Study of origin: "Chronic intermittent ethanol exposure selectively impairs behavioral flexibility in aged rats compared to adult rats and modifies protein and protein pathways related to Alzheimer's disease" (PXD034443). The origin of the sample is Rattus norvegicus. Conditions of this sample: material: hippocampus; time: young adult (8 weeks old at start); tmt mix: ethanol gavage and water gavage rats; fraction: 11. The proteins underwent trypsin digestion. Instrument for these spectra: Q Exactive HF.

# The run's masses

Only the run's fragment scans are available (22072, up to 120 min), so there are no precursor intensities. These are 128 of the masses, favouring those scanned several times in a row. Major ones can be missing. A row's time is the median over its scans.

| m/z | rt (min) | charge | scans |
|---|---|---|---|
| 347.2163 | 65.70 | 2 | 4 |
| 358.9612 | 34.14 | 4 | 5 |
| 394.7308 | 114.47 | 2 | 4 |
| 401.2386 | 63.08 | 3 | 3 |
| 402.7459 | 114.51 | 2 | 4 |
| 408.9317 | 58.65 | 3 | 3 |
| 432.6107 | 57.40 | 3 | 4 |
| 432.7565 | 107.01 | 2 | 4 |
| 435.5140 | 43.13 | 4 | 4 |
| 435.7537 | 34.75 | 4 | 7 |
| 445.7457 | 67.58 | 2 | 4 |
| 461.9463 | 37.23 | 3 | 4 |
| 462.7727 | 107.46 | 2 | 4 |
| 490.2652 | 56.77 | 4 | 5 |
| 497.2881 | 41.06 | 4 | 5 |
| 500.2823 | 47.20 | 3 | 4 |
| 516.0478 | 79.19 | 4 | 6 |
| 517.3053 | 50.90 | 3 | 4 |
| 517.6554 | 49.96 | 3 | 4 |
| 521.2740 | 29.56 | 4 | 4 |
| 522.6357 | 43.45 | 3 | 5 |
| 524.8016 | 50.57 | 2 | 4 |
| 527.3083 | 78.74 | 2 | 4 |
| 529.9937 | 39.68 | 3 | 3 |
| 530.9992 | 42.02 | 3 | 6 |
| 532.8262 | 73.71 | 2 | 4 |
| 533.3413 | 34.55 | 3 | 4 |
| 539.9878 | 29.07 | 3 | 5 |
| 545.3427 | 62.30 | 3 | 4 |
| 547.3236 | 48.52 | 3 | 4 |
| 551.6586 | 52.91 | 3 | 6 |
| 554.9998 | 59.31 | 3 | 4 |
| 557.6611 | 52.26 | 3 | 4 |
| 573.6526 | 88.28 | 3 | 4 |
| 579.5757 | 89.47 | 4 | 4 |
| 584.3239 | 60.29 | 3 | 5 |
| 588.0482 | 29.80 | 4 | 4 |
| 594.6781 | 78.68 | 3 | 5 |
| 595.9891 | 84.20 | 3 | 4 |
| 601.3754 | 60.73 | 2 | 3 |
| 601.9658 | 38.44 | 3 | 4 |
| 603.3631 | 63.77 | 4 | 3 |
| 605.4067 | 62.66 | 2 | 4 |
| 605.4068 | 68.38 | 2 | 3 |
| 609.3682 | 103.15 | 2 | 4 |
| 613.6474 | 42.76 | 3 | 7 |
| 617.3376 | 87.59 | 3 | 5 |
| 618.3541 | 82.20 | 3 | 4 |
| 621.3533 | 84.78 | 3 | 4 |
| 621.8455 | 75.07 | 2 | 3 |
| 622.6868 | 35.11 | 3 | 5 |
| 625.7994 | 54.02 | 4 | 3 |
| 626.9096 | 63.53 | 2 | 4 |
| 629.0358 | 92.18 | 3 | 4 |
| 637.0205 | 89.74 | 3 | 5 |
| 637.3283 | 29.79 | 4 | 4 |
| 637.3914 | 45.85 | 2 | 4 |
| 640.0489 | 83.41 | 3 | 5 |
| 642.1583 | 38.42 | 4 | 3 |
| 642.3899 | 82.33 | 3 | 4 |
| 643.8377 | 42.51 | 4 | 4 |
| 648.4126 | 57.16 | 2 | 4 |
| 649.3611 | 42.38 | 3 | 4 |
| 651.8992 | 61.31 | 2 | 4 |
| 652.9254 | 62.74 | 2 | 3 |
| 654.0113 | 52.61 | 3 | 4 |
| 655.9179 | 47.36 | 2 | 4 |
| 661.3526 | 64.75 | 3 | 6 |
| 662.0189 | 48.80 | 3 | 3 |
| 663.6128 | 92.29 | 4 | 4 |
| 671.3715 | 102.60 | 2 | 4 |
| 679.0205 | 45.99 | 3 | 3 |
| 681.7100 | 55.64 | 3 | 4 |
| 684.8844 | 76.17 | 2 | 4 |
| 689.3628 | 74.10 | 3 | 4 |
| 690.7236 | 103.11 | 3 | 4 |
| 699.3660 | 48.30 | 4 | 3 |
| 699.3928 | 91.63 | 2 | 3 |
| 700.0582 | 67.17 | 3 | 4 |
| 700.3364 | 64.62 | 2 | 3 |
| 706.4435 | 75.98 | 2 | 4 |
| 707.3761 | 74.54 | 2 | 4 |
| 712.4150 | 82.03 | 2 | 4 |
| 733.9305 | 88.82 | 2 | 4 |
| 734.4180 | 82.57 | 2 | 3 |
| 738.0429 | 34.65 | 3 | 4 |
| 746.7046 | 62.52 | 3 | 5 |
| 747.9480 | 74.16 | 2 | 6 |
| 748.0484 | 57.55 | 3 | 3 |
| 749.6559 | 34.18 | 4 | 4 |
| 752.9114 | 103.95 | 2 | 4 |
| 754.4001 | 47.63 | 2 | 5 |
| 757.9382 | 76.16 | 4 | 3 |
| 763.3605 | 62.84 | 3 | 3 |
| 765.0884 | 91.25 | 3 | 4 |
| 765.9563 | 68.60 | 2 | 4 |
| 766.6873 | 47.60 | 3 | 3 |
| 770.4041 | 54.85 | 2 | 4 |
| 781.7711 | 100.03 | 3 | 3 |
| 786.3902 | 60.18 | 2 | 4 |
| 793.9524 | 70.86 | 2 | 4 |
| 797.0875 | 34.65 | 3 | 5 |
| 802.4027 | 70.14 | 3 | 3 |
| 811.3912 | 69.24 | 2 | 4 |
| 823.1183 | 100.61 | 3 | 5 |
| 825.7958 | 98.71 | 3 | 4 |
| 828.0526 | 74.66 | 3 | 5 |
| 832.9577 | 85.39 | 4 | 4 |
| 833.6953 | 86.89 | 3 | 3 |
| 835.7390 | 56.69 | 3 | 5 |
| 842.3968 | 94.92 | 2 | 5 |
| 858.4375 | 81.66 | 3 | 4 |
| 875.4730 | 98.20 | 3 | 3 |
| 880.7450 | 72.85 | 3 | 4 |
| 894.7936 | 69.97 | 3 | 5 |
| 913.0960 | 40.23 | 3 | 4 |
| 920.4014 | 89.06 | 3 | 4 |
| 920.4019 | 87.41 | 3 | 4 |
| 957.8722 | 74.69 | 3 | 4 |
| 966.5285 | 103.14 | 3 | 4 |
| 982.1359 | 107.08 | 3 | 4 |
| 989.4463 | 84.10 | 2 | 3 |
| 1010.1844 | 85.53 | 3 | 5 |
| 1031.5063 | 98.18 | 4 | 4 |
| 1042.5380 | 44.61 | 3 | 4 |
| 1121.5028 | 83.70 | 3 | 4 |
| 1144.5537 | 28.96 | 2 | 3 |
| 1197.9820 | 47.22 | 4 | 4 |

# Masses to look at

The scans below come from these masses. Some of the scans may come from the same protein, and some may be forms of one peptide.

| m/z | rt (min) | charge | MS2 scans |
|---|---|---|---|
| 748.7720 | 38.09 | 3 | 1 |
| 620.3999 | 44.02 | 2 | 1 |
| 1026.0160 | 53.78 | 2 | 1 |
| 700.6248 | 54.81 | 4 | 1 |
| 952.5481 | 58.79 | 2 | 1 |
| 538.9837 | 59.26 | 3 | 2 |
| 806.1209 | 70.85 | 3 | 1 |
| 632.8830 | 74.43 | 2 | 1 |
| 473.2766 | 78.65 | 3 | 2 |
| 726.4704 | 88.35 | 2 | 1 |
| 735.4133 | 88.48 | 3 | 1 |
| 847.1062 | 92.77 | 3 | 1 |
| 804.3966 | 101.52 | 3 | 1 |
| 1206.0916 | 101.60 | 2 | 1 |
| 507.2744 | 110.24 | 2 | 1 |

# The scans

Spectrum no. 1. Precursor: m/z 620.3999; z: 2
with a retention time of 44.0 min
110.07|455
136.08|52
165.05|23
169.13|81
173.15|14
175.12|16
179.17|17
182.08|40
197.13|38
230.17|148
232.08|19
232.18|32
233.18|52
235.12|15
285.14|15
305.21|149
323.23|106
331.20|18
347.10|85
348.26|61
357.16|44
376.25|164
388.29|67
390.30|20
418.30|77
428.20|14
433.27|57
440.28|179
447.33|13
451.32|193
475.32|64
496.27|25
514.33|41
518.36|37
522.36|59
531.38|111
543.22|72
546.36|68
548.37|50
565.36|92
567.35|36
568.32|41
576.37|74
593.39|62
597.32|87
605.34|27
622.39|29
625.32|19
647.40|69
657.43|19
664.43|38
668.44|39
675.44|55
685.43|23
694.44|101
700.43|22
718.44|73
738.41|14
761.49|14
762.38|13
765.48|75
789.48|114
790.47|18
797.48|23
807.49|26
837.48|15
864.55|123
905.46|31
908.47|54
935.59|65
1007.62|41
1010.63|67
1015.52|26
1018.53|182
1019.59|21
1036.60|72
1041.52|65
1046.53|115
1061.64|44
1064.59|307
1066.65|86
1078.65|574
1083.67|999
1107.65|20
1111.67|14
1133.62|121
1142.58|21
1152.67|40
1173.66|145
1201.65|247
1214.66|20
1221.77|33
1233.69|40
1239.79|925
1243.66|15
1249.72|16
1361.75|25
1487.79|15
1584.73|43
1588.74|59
Peptide matches:
* (tmtpro)-AGITAAK(tmtpro)	favoured, 75%
* (tmtpro)-AGLTAAK(tmtpro)	outside chance, 10%
Mass alone cannot separate the I and L versions.
Protein: Carnitine O-palmitoyltransferase 2, mitochondrial (Cpt2, P18886), if the peptide is right
Labelled peaks (top candidate):
305.21 intact tag
348.26 a1
376.25 b1
433.27 b2
451.32 y1
518.36 a3
522.36 y2
546.36 b3
576.37 y3-NH3
593.39 y3
647.40 b4
694.44 y4
700.43 b5-H2O
718.44 b5
761.49 a6
789.48 b6
864.55 y6
1239.79 parent

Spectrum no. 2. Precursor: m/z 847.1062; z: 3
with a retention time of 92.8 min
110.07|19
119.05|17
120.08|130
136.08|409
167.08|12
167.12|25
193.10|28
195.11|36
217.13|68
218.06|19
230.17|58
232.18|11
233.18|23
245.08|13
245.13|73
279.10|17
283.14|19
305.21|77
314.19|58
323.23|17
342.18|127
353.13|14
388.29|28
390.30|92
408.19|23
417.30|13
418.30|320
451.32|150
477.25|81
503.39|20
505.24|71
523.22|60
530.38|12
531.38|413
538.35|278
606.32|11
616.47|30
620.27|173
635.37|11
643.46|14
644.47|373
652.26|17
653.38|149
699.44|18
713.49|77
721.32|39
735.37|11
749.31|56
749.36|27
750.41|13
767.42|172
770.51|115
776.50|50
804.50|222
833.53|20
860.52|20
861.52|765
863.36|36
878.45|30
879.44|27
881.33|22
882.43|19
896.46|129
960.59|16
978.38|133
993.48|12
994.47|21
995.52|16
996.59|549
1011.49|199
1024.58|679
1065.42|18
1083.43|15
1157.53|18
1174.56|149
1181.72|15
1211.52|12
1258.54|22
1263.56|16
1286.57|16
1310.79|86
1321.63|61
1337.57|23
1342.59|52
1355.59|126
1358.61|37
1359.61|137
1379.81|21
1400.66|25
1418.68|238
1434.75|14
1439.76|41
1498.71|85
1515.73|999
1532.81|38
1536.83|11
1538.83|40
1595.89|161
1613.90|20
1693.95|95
Peptide matches:
* (tmtpro)-ILLC(cam)GYPPFYDENDSK(tmtpro)	secure, 99%
Protein: calcium/calmodulin-dependent protein kinase (Camk1d, A6JLY7)
Labelled peaks:
120.08 imm. F
136.08 imm. Y
167.12 PP-CO internal
195.11 PP internal
217.13 PF-CO internal
218.06 C(cam)G internal
245.08 DE internal
245.13 PF internal
279.10 YD internal
305.21 intact tag
342.18 PPF internal
390.30 a1
408.19 PFY internal
418.30 b1
451.32 y1
503.39 a2
505.24 YPPF internal
523.22 PFYD internal
531.38 b2
538.35 y2
616.47 a3
620.27 PPFYD internal
635.37 y3-H2O
644.47 b3
652.26 PFYDE internal
653.38 y3
749.31 PPFYDE internal
749.36 y10-H2O^2+
767.42 y4
776.50 a4
804.50 b4
833.53 a5
861.52 b5
878.45 y5-H2O
879.44 y5-NH3
896.46 y5
993.48 y6-H2O
994.47 y6-NH3
996.59 a6
1011.49 y6
1024.58 b6
1157.53 y7-NH3
1174.56 y7
1321.63 y8
1400.66 y9-H2O
1418.68 y9
1498.71 y10-NH3
1515.73 y10

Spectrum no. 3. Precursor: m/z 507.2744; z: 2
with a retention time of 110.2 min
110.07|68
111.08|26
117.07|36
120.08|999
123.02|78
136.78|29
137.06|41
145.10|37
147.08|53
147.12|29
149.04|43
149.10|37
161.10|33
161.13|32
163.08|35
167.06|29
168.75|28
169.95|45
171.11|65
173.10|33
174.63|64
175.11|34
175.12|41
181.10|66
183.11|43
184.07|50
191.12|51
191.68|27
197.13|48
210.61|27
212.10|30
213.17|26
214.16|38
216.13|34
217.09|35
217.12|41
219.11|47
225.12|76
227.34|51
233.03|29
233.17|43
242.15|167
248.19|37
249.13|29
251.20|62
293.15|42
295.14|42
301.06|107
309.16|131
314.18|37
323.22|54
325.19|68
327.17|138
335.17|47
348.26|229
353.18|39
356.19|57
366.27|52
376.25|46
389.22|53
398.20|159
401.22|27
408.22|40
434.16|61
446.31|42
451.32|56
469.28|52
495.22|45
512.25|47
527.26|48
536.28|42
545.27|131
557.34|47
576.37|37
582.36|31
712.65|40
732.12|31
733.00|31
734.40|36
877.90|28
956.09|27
Peptide matches: unknown

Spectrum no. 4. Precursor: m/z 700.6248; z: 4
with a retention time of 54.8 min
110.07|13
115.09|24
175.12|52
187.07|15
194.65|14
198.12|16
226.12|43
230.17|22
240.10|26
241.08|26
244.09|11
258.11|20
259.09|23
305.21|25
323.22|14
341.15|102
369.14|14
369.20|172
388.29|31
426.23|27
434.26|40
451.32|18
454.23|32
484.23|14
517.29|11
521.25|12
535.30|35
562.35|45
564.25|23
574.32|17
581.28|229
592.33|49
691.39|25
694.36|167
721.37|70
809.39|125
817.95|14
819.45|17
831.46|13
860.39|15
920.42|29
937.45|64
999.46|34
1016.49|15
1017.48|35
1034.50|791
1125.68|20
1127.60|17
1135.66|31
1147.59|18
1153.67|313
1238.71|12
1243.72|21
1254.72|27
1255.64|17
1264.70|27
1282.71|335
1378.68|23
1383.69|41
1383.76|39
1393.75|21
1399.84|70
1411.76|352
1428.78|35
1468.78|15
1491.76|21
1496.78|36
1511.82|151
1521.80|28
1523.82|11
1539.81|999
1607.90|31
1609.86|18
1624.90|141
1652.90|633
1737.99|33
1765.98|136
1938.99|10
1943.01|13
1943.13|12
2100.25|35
Peptide matches:
* (tmtpro)-ETGEK(tmtpro)EEQLIPQDIPDGHR	secure, 99%
Protein: Family with sequence similarity 117, member B (Fam117b, F1M8D5)
Labelled peaks:
110.07 imm. H
175.12 y1
187.07 GE internal
198.12 PQ-CO internal
226.12 PQ internal
240.10 EQ-H2O internal
241.08 EE-H2O internal
244.09 QD internal
258.11 EQ internal
259.09 EE internal
305.21 intact tag
341.15 PQD internal
369.20 y3
434.26 b1
454.23 IPQD internal
484.23 y4
517.29 b2-H2O
535.30 b2
562.35 EK(tmtpro) internal
564.25 y5-NH3
574.32 b3-H2O
581.28 y5
592.33 b3
691.39 EK(tmtpro)E internal
694.36 y6
721.37 b4
809.39 y7
817.95 b9-H2O^2+
819.45 K(tmtpro)EEQ internal
920.42 y8-NH3
937.45 y8
1016.49 y9-H2O
1017.48 y9-NH3
1034.50 y9
1125.68 a5
1135.66 b5-H2O
1147.59 y10
1153.67 b5
1254.72 a6
1264.70 b6-H2O
1282.71 b6
1383.76 a7
1393.75 b7-H2O
1411.76 b7
1511.82 a8
1521.80 b8-H2O
1539.81 b8
1624.90 a9
1652.90 b9
1737.99 a10
1765.98 b10

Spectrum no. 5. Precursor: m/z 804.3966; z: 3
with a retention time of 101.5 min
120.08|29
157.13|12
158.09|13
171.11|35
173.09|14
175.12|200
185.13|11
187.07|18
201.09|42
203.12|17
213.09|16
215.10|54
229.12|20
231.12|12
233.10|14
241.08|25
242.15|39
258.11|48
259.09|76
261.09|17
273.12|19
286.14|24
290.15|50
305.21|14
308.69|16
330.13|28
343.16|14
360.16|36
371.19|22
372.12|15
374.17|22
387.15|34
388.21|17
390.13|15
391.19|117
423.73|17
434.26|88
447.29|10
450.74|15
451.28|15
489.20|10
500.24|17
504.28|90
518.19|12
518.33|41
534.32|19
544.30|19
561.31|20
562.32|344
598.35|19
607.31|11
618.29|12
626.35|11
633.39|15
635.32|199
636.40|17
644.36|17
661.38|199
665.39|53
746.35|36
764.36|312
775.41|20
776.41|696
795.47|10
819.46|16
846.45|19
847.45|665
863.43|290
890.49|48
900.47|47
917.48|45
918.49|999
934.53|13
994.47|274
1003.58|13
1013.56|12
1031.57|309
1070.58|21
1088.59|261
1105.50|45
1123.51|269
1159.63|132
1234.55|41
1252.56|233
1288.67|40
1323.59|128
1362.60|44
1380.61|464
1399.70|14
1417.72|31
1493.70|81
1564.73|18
Peptide matches:
* (tmtpro)-EQVDAALGAEEMVEMLTDR	secure, 99%
Protein: Dynactin subunit 1 (Dctn1, P28023)
Labelled peaks:
157.13 AL-CO internal
158.09 y1-NH3
171.11 LG internal
173.09 AE-CO internal
175.12 y1
185.13 AL internal
187.07 DA internal
201.09 AE internal
203.12 MV-CO internal
215.10 VD internal
229.12 VE internal
231.12 MV internal
233.10 EM-CO internal
241.08 EE-H2O internal
242.15 ALG internal
258.11 DAA internal
259.09 EE internal
261.09 EM internal
273.12 y2-NH3
286.14 VDA internal
290.15 y2
305.21 intact tag
330.13 AEE internal
343.16 QVD internal
360.16 EMV internal
371.19 DAAL internal
372.12 EEM-H2O internal
374.17 y3-NH3
387.15 GAEE internal
390.13 EEM internal
391.19 y3
434.26 b1
489.20 EEMV internal
504.28 y4
534.32 a2
544.30 b2-H2O
562.32 b2
618.29 y5-NH3
633.39 a3
635.32 y5
644.36 b3-NH3
661.38 b3
746.35 y6-H2O
764.36 y6
776.41 b4
819.46 a5
847.45 b5
863.43 y7
890.49 a6
900.47 b6-H2O
918.49 b6
994.47 y8
1003.58 a7
1013.56 b7-H2O
1031.57 b7
1070.58 b8-H2O
1088.59 b8
1105.50 y9-H2O
1123.51 y9
1159.63 b9
1234.55 y10-H2O
1252.56 y10
1288.67 b10
1323.59 y11
1362.60 y12-H2O
1380.61 y12
1399.70 b11-H2O
1417.72 b11
1493.70 y13
1564.73 y14

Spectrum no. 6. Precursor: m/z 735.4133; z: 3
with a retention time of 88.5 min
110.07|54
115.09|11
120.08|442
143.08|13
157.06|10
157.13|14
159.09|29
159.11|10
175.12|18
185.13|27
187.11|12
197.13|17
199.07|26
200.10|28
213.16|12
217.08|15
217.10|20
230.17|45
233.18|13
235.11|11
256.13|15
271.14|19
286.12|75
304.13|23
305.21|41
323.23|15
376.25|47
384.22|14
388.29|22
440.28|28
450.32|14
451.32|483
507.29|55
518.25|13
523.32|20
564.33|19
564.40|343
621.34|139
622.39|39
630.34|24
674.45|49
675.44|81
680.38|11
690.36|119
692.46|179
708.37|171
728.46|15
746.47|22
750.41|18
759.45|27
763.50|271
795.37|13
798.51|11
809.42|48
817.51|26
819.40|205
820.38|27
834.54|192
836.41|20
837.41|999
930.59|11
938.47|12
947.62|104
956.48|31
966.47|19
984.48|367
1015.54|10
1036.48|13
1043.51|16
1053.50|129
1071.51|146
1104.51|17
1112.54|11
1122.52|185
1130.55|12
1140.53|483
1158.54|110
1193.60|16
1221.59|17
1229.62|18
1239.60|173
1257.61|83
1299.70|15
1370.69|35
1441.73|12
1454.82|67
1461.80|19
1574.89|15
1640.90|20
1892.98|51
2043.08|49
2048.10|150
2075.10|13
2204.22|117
Peptide matches:
* (tmtpro)-AMNSEFSSVLAAQLK(tmtpro)	secure, 99%
Protein: Vesicle-associated membrane protein 7 (Vamp7, Q9JHW5)
Labelled peaks:
115.09 AA-CO internal
120.08 imm. F
143.08 AA internal
157.13 LA-CO internal
159.11 SV-CO internal
185.13 LA internal
187.11 SV internal
199.07 SE-H2O internal
200.10 AQ internal
213.16 VL internal
217.08 SE internal
217.10 FS-H2O internal
235.11 FS internal
271.14 AAQ internal
305.21 intact tag
376.25 b1
384.22 LAAQ internal
451.32 y1
507.29 b2
564.40 y2
621.34 b3
674.45 y3-H2O
675.44 y3-NH3
690.36 b4-H2O
692.46 y3
708.37 b4
746.47 y4-NH3
763.50 y4
809.42 a5
817.51 y5-NH3
819.40 b5-H2O
820.38 b5-NH3
834.54 y5
837.41 b5
930.59 y6-NH3
947.62 y6
956.48 a6
966.47 b6-H2O
984.48 b6
1043.51 a7
1053.50 b7-H2O
1071.51 b7
1130.55 a8
1140.53 b8-H2O
1158.54 b8
1229.62 a9
1239.60 b9-H2O
1257.61 b9
1370.69 b10
1441.73 b11
2204.22 parent

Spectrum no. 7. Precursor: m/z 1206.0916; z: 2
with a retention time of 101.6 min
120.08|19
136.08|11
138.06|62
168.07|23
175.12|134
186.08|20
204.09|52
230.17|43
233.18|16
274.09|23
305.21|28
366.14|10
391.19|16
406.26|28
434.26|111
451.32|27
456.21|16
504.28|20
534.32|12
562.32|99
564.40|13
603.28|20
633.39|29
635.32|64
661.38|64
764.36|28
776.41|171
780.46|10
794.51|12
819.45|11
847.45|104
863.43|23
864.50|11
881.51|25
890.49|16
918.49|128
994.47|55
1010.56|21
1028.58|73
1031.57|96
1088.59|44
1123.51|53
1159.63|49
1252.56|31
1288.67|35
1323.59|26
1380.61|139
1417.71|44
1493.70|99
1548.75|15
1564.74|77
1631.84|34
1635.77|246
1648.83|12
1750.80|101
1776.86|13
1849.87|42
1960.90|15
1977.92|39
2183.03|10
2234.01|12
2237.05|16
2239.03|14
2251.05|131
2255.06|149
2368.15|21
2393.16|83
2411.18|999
Same neutral mass as scan 5, at another charge and at about the same time. Shared peaks include scan 5's y7, y8, y9, y10, y11, y12, y13 and y14.
Peptide matches:
* (tmtpro)-EQVDAALGAEEMVEMLTDR	secure, 99%
Protein: Dynactin subunit 1 (Dctn1, P28023)
Labelled peaks:
175.12 y1
305.21 intact tag
391.19 y3
406.26 a1
434.26 b1
504.28 y4
534.32 a2
562.32 b2
633.39 a3
635.32 y5
661.38 b3
764.36 y6
776.41 b4
819.45 a5
847.45 b5
863.43 y7
890.49 a6
918.49 b6
994.47 y8
1031.57 b7
1088.59 b8
1123.51 y9
1159.63 b9
1252.56 y10
1288.67 b10
1323.59 y11
1380.61 y12
1417.71 b11
1493.70 y13
1548.75 b12
1564.74 y14
1635.77 y15
1750.80 y16
1776.86 b14
1849.87 y17
1960.90 y18-NH3
1977.92 y18
2237.05 b18
2411.18 parent

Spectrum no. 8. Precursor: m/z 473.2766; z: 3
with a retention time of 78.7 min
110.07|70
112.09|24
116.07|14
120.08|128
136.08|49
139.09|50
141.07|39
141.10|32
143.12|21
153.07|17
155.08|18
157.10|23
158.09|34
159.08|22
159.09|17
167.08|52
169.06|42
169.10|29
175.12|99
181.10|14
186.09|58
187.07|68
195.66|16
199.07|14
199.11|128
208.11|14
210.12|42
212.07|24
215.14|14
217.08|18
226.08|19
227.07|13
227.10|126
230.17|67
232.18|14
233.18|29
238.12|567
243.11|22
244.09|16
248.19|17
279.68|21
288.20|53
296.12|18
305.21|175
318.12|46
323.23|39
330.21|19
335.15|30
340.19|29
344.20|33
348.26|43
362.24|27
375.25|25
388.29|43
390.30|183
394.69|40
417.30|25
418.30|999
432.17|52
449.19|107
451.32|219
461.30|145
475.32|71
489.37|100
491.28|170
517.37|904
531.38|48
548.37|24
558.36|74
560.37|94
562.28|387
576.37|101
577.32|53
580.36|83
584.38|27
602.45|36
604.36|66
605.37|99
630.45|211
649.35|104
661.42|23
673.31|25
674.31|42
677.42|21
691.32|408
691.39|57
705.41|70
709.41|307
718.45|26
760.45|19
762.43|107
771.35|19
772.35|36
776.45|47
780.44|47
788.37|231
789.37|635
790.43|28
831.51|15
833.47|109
Peptide matches:
* (tmtpro)-LVLPELNC(cam)R	secure, 99%
Protein: Coiled-coil domain-containing protein 22 (Ccdc22, P86182)
Labelled peaks:
112.09 imm. R-NH3
158.09 y1-NH3
175.12 y1
199.11 PE-CO internal
227.10 PE internal
305.21 intact tag
318.12 y2-NH3
335.15 y2
340.19 LPE internal
390.30 a1
394.69 y6^2+
418.30 b1
432.17 y3-NH3
449.19 y3
489.37 a2
517.37 b2
562.28 y4
602.45 a3
630.45 b3
673.31 y5-H2O
691.32 y5
771.35 y6-NH3
788.37 y6

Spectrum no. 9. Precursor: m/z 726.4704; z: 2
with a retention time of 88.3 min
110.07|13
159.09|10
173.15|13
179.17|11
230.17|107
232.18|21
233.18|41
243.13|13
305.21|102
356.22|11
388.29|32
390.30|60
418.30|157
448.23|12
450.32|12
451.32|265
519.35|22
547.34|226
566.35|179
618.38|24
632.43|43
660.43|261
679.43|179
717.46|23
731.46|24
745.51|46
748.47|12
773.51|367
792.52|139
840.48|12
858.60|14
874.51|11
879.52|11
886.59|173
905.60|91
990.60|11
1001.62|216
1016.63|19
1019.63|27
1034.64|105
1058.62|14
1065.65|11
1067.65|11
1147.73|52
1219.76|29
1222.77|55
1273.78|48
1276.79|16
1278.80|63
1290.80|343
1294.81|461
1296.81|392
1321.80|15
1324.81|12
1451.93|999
Peptide matches:
* (tmtpro)-LELLIDK(tmtpro)	secure, 99%
Protein: Vesicle-associated membrane protein 7 (Vamp7, Q9JHW5)
Labelled peaks:
243.13 EL internal
305.21 intact tag
356.22 ELL internal
390.30 a1
418.30 b1
451.32 y1
519.35 a2
547.34 b2
566.35 y2
632.43 a3
660.43 b3
679.43 y3
717.46 parent-H2O^2+
745.51 a4
773.51 b4
792.52 y4
858.60 a5
886.59 b5
905.60 y5
1001.62 b6
1016.63 y6-H2O
1034.64 y6
1451.93 parent

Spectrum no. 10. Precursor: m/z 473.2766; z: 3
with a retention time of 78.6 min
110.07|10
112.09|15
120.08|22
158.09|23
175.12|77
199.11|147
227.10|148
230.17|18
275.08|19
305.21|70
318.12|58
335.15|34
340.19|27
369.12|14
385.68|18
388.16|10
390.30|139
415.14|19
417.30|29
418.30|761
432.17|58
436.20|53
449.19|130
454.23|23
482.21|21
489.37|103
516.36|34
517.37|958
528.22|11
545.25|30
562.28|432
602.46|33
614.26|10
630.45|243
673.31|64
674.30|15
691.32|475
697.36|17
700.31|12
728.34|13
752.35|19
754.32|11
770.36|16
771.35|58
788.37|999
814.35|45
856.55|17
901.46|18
The same precursor as scan 8 and at about the same time. Recurring here: that scan's b2, b3, y1, y2, y3, y4, y5 and y6.
Peptide matches:
* (tmtpro)-LVLPELNC(cam)R	secure, 99%
Protein: Coiled-coil domain-containing protein 22 (Ccdc22, P86182)
Labelled peaks:
112.09 imm. R-NH3
158.09 y1-NH3
175.12 y1
199.11 PE-CO internal
227.10 PE internal
275.08 NC(cam) internal
305.21 intact tag
318.12 y2-NH3
335.15 y2
340.19 LPE internal
385.68 y6-H2O^2+
388.16 LNC(cam) internal
390.30 a1
418.30 b1
432.17 y3-NH3
449.19 y3
454.23 PELN internal
489.37 a2
517.37 b2
545.25 y4-NH3
562.28 y4
602.46 a3
614.26 PELNC(cam) internal
630.45 b3
673.31 y5-H2O
691.32 y5
770.36 y6-H2O
771.35 y6-NH3
788.37 y6
856.55 b5
901.46 y7

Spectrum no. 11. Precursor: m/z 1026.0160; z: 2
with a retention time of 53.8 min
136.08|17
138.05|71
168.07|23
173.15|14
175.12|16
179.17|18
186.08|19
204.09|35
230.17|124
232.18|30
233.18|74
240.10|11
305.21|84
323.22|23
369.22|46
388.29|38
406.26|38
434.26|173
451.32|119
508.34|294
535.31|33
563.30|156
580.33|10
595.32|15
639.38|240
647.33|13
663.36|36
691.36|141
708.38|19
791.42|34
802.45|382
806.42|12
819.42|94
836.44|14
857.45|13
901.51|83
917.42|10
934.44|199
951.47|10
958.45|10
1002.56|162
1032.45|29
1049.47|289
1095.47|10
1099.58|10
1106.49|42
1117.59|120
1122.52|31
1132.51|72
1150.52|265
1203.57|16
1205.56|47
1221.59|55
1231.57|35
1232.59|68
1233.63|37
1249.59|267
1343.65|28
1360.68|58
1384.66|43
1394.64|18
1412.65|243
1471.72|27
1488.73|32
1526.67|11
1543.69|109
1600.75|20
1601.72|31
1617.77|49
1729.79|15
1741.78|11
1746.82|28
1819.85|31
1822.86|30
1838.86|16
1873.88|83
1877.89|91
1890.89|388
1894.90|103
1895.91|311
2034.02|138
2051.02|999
Peptide matches:
* (tmtpro)-EEQQDDTVYMGK(tmtpro)	secure, 99%
Protein: Dynactin subunit 1 (Dctn1, P28023)
Labelled peaks:
136.08 imm. Y
305.21 intact tag
406.26 a1
434.26 b1
451.32 y1
508.34 y2
535.31 a2
563.30 b2
639.38 y3
663.36 a3
691.36 b3
791.42 a4
802.45 y4
819.42 b4
901.51 y5
917.42 b5-NH3
934.44 b5
1002.56 y6
1032.45 b6-NH3
1049.47 b6
1099.58 y7-H2O
1117.59 y7
1122.52 a7
1132.51 b7-H2O
1150.52 b7
1221.59 a8
1231.57 b8-H2O
1249.59 b8
1343.65 y9-NH3
1360.68 y9
1384.66 a9
1394.64 b9-H2O
1412.65 b9
1471.72 y10-NH3
1488.73 y10
1526.67 b10-NH3
1543.69 b10
1600.75 y11-NH3
1617.77 y11
2051.02 parent

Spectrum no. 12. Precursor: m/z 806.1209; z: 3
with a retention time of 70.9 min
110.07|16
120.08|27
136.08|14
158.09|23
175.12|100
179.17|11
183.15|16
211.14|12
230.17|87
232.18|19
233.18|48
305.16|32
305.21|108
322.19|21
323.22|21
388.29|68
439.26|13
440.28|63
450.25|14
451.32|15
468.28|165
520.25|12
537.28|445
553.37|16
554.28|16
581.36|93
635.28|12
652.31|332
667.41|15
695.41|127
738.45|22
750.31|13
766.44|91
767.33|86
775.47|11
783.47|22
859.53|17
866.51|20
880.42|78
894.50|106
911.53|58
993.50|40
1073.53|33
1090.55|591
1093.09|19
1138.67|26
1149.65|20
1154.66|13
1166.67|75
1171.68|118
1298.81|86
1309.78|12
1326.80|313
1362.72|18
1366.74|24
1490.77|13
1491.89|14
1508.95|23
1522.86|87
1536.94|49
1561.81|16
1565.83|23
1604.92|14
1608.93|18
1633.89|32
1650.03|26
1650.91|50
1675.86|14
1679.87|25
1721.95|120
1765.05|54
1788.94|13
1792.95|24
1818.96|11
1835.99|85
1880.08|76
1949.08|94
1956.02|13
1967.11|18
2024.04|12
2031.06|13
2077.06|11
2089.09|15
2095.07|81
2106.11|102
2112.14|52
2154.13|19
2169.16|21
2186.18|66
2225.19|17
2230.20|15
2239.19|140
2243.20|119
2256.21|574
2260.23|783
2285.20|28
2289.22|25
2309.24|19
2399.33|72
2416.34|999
Peptide matches:
* (tmtpro)-YLNAQK(tmtpro)PLLDDSQFR	secure, 99%
Protein: Carnitine O-palmitoyltransferase 2, mitochondrial (Cpt2, P18886)
Labelled peaks:
120.08 imm. F
136.08 imm. Y
158.09 y1-NH3
175.12 y1
183.15 PL-CO internal
211.14 PL internal
305.16 y2-NH3
305.21 intact tag
322.19 y2
439.26 PLLD internal
440.28 a1
450.25 y3
468.28 b1
520.25 y4-NH3
537.28 y4
553.37 a2
554.28 PLLDD internal
581.36 b2
635.28 y5-NH3
652.31 y5
667.41 a3
695.41 b3
738.45 a4
750.31 y6-NH3
766.44 b4
767.33 y6
866.51 a5
880.42 y7
894.50 b5
993.50 y8
1073.53 y9-NH3
1090.55 y9
1298.81 a6
1309.78 b6-NH3
1326.80 b6
1508.95 a8
1522.86 y10
1536.94 b8
1633.89 y11-NH3
1650.03 b9
1650.91 y11
1721.95 y12
1765.05 b10
1818.96 y13-NH3
1835.99 y13
1880.08 b11
1949.08 y14
1967.11 b12
2416.34 parent

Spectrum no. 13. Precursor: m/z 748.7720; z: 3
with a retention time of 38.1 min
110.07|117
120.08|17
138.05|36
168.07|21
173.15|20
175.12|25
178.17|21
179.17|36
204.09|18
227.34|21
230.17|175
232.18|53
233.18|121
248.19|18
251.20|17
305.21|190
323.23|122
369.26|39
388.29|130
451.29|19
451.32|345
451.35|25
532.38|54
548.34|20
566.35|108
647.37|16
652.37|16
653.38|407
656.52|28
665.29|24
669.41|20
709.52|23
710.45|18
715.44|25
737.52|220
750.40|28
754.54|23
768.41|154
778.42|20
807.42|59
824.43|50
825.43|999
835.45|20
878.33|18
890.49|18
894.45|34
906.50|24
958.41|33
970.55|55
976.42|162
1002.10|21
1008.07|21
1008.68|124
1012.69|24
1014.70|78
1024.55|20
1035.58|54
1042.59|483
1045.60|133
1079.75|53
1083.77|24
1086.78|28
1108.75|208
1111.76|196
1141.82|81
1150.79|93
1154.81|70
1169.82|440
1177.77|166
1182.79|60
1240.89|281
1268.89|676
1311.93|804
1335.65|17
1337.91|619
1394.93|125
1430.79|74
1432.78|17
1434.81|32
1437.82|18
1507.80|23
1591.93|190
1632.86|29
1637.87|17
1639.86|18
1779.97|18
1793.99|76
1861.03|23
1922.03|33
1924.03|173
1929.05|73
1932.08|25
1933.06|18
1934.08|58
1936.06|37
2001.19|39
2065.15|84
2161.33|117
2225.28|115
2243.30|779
Peptide matches:
* (tmtpro)-K(tmtpro)K(tmtpro)VC(triox)GDSDK(tmtpro)	probable, 90%
Protein: T-complex protein 1 subunit zeta (Cct6a, F7ELS2)
Labelled peaks:
305.21 intact tag
369.26 b1^2+
451.32 y1
548.34 y2-H2O
566.35 y2
653.38 y3
709.52 a1
710.45 b4^2+
737.52 b1
750.40 y4-H2O
768.41 y4
807.42 y5-H2O
825.43 y5
958.41 y6-H2O
976.42 y6
1141.82 a2
1169.82 b2
1240.89 a3
1268.89 b3
1507.80 y8
1591.93 b6
1793.99 b8

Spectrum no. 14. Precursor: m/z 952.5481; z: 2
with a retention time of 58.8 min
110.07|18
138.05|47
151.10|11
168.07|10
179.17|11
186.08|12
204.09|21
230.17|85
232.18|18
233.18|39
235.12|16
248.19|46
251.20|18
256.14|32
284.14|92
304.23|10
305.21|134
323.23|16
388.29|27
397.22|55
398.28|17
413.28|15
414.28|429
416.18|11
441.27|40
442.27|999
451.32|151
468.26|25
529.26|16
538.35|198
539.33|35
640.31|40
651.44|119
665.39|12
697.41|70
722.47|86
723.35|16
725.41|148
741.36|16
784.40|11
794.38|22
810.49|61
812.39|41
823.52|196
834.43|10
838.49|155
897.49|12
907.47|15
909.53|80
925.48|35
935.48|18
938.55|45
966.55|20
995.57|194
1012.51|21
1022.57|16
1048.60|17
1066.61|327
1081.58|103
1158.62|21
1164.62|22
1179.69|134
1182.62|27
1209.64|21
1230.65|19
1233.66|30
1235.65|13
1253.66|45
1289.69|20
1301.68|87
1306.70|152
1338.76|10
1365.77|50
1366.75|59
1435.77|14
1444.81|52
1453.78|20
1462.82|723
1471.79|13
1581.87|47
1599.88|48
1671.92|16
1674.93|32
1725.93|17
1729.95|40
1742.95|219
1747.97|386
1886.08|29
Peptide matches:
* (tmtpro)-HPWIAGDTALSK(tmtpro)	secure, 99%
Protein: calcium/calmodulin-dependent protein kinase (Camk1d, A6JLY7)
Labelled peaks:
110.07 imm. H
256.14 PW-CO internal
284.14 PW internal
305.21 intact tag
397.22 PWI internal
414.28 a1
442.27 b1
451.32 y1
468.26 PWIA internal
538.35 y2
539.33 b2
640.31 PWIAGD internal
651.44 y3
697.41 a3
722.47 y4
725.41 b3
810.49 a4
823.52 y5
838.49 b4
909.53 b5
938.55 y6
966.55 b6
995.57 y7
1048.60 y8-H2O
1066.61 y8
1081.58 b7
1164.62 b8-H2O
1179.69 y9
1182.62 b8
1235.65 b9-H2O
1253.66 b9
1338.76 a10
1365.77 y10
1366.75 b10
1435.77 b11-H2O
1444.81 y11-H2O
1453.78 b11
1462.82 y11

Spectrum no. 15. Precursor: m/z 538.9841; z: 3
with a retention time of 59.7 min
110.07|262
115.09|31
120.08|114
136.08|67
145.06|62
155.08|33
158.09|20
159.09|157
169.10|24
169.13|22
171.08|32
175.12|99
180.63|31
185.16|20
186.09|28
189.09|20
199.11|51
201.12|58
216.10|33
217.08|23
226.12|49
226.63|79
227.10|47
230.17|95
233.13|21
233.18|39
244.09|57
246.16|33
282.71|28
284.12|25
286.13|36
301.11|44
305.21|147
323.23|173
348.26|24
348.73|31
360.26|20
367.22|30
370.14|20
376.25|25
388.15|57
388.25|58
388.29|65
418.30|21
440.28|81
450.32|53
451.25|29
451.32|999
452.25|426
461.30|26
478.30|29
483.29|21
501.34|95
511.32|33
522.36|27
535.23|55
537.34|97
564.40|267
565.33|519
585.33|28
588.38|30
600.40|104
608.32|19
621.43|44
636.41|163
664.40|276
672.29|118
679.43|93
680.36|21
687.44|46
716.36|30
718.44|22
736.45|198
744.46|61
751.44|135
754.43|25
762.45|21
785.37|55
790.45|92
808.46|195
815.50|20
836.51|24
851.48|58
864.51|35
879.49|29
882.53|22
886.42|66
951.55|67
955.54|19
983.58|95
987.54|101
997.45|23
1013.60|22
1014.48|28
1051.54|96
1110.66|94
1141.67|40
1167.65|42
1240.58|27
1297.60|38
Peptide matches:
* (tmtpro)-M(ox)LVSGAGDIK(tmtpro)	secure, 99%
Protein: T-complex protein 1 subunit zeta (Cct6a, F7ELS2)
Labelled peaks:
145.06 SG internal
186.09 GAG internal
216.10 SGA internal
244.09 AGD internal
282.71 y2^2+
301.11 GAGD internal
305.21 intact tag
451.32 y1
452.25 b1
501.34 b2-CH4SO
537.34 a2
564.40 y2
565.33 b2
600.40 b3-CH4SO
636.41 a3
664.40 b3
679.43 y3
687.44 b4-CH4SO
718.44 y4-H2O
736.45 y4
744.46 b5-CH4SO
751.44 b4
790.45 b5-H2O
808.46 b5
815.50 b6-CH4SO
864.51 y6
879.49 b6
987.54 b8-CH4SO
1051.54 b8

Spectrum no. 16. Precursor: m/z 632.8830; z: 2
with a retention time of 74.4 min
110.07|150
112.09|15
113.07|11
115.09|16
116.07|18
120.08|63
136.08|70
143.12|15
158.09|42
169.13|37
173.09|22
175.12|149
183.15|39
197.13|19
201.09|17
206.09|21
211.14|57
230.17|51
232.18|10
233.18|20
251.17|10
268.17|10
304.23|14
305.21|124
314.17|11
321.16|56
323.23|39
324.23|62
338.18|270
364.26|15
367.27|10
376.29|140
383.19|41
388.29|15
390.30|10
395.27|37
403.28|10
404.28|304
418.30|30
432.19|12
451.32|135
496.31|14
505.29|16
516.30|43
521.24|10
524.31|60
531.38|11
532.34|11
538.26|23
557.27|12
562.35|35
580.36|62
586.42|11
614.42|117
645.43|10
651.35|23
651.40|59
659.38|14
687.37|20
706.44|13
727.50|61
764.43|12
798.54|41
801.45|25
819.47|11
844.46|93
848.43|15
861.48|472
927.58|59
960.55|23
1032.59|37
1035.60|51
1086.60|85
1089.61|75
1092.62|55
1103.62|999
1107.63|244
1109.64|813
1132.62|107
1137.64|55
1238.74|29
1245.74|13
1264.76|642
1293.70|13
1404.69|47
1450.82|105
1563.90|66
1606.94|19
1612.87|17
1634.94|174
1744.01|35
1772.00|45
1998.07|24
Peptide matches:
* (tmtpro)-VPLLAEYR	secure, 99%
Protein: Coiled-coil domain-containing protein 22 (Ccdc22, P86182)
Labelled peaks:
112.09 imm. R-NH3
136.08 imm. Y
158.09 y1-NH3
175.12 y1
305.21 intact tag
314.17 LAE internal
321.16 y2-NH3
324.23 PLL internal
338.18 y2
376.29 a1
395.27 PLLA internal
404.28 b1
521.24 y4-NH3
524.31 PLLAE internal
538.26 y4
586.42 a3
614.42 b3
651.35 y5
687.37 PLLAEY internal
727.50 b4
764.43 y6
798.54 b5
844.46 y7-NH3
861.48 y7
927.58 b6
1264.76 parent

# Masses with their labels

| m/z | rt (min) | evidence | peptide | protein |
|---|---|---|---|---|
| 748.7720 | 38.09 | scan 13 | (tmtpro)-K(tmtpro)K(tmtpro)VC(triox)GDSDK(tmtpro) | Cct6a |
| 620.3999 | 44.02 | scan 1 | (tmtpro)-AGITAAK(tmtpro) (uncertain) | Cpt2, if the peptide is right |
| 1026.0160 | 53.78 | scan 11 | (tmtpro)-EEQQDDTVYMGK(tmtpro) | Dctn1 |
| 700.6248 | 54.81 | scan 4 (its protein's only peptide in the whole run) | (tmtpro)-ETGEK(tmtpro)EEQLIPQDIPDGHR | Fam117b (rests on one peptide) |
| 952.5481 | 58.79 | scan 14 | (tmtpro)-HPWIAGDTALSK(tmtpro) | Camk1d |
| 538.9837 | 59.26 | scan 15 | (tmtpro)-M(ox)LVSGAGDIK(tmtpro) | Cct6a |
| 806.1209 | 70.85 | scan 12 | (tmtpro)-YLNAQK(tmtpro)PLLDDSQFR | Cpt2 |
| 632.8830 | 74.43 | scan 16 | (tmtpro)-VPLLAEYR | Ccdc22 |
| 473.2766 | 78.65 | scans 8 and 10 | (tmtpro)-LVLPELNC(cam)R | Ccdc22 |
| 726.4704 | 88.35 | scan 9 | (tmtpro)-LELLIDK(tmtpro) | Vamp7 |
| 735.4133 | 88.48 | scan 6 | (tmtpro)-AMNSEFSSVLAAQLK(tmtpro) | Vamp7 |
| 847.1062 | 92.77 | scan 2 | (tmtpro)-ILLC(cam)GYPPFYDENDSK(tmtpro) | Camk1d |
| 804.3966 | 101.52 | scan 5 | (tmtpro)-EQVDAALGAEEMVEMLTDR | Dctn1 |
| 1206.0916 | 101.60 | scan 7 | (tmtpro)-EQVDAALGAEEMVEMLTDR | Dctn1 |
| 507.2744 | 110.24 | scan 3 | unknown | - |

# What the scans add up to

- Scans 2 and 14: 2 peptides of calcium/calmodulin-dependent protein kinase (Camk1d, A6JLY7). These scans cover residues 213-228 and 276-287 of its 385 residues.
- Scans 5, 7 and 11: 2 peptides of Dynactin subunit 1 (Dctn1, P28023). These scans cover residues 427-445 and 1238-1249 of its 1280 residues.
- Scans 6 and 9: 2 peptides of Vesicle-associated membrane protein 7 (Vamp7, Q9JHW5). These scans cover residues 101-115 and 154-160 of its 220 residues.
- Scans 8, 10 and 16: 2 peptides of Coiled-coil domain-containing protein 22 (Ccdc22, P86182). These scans cover residues 169-177 and 426-433 of its 627 residues.
- Scans 13 and 15: 2 peptides of T-complex protein 1 subunit zeta (Cct6a, F7ELS2). These scans cover residues 46-55 and 279-287 of its 563 residues.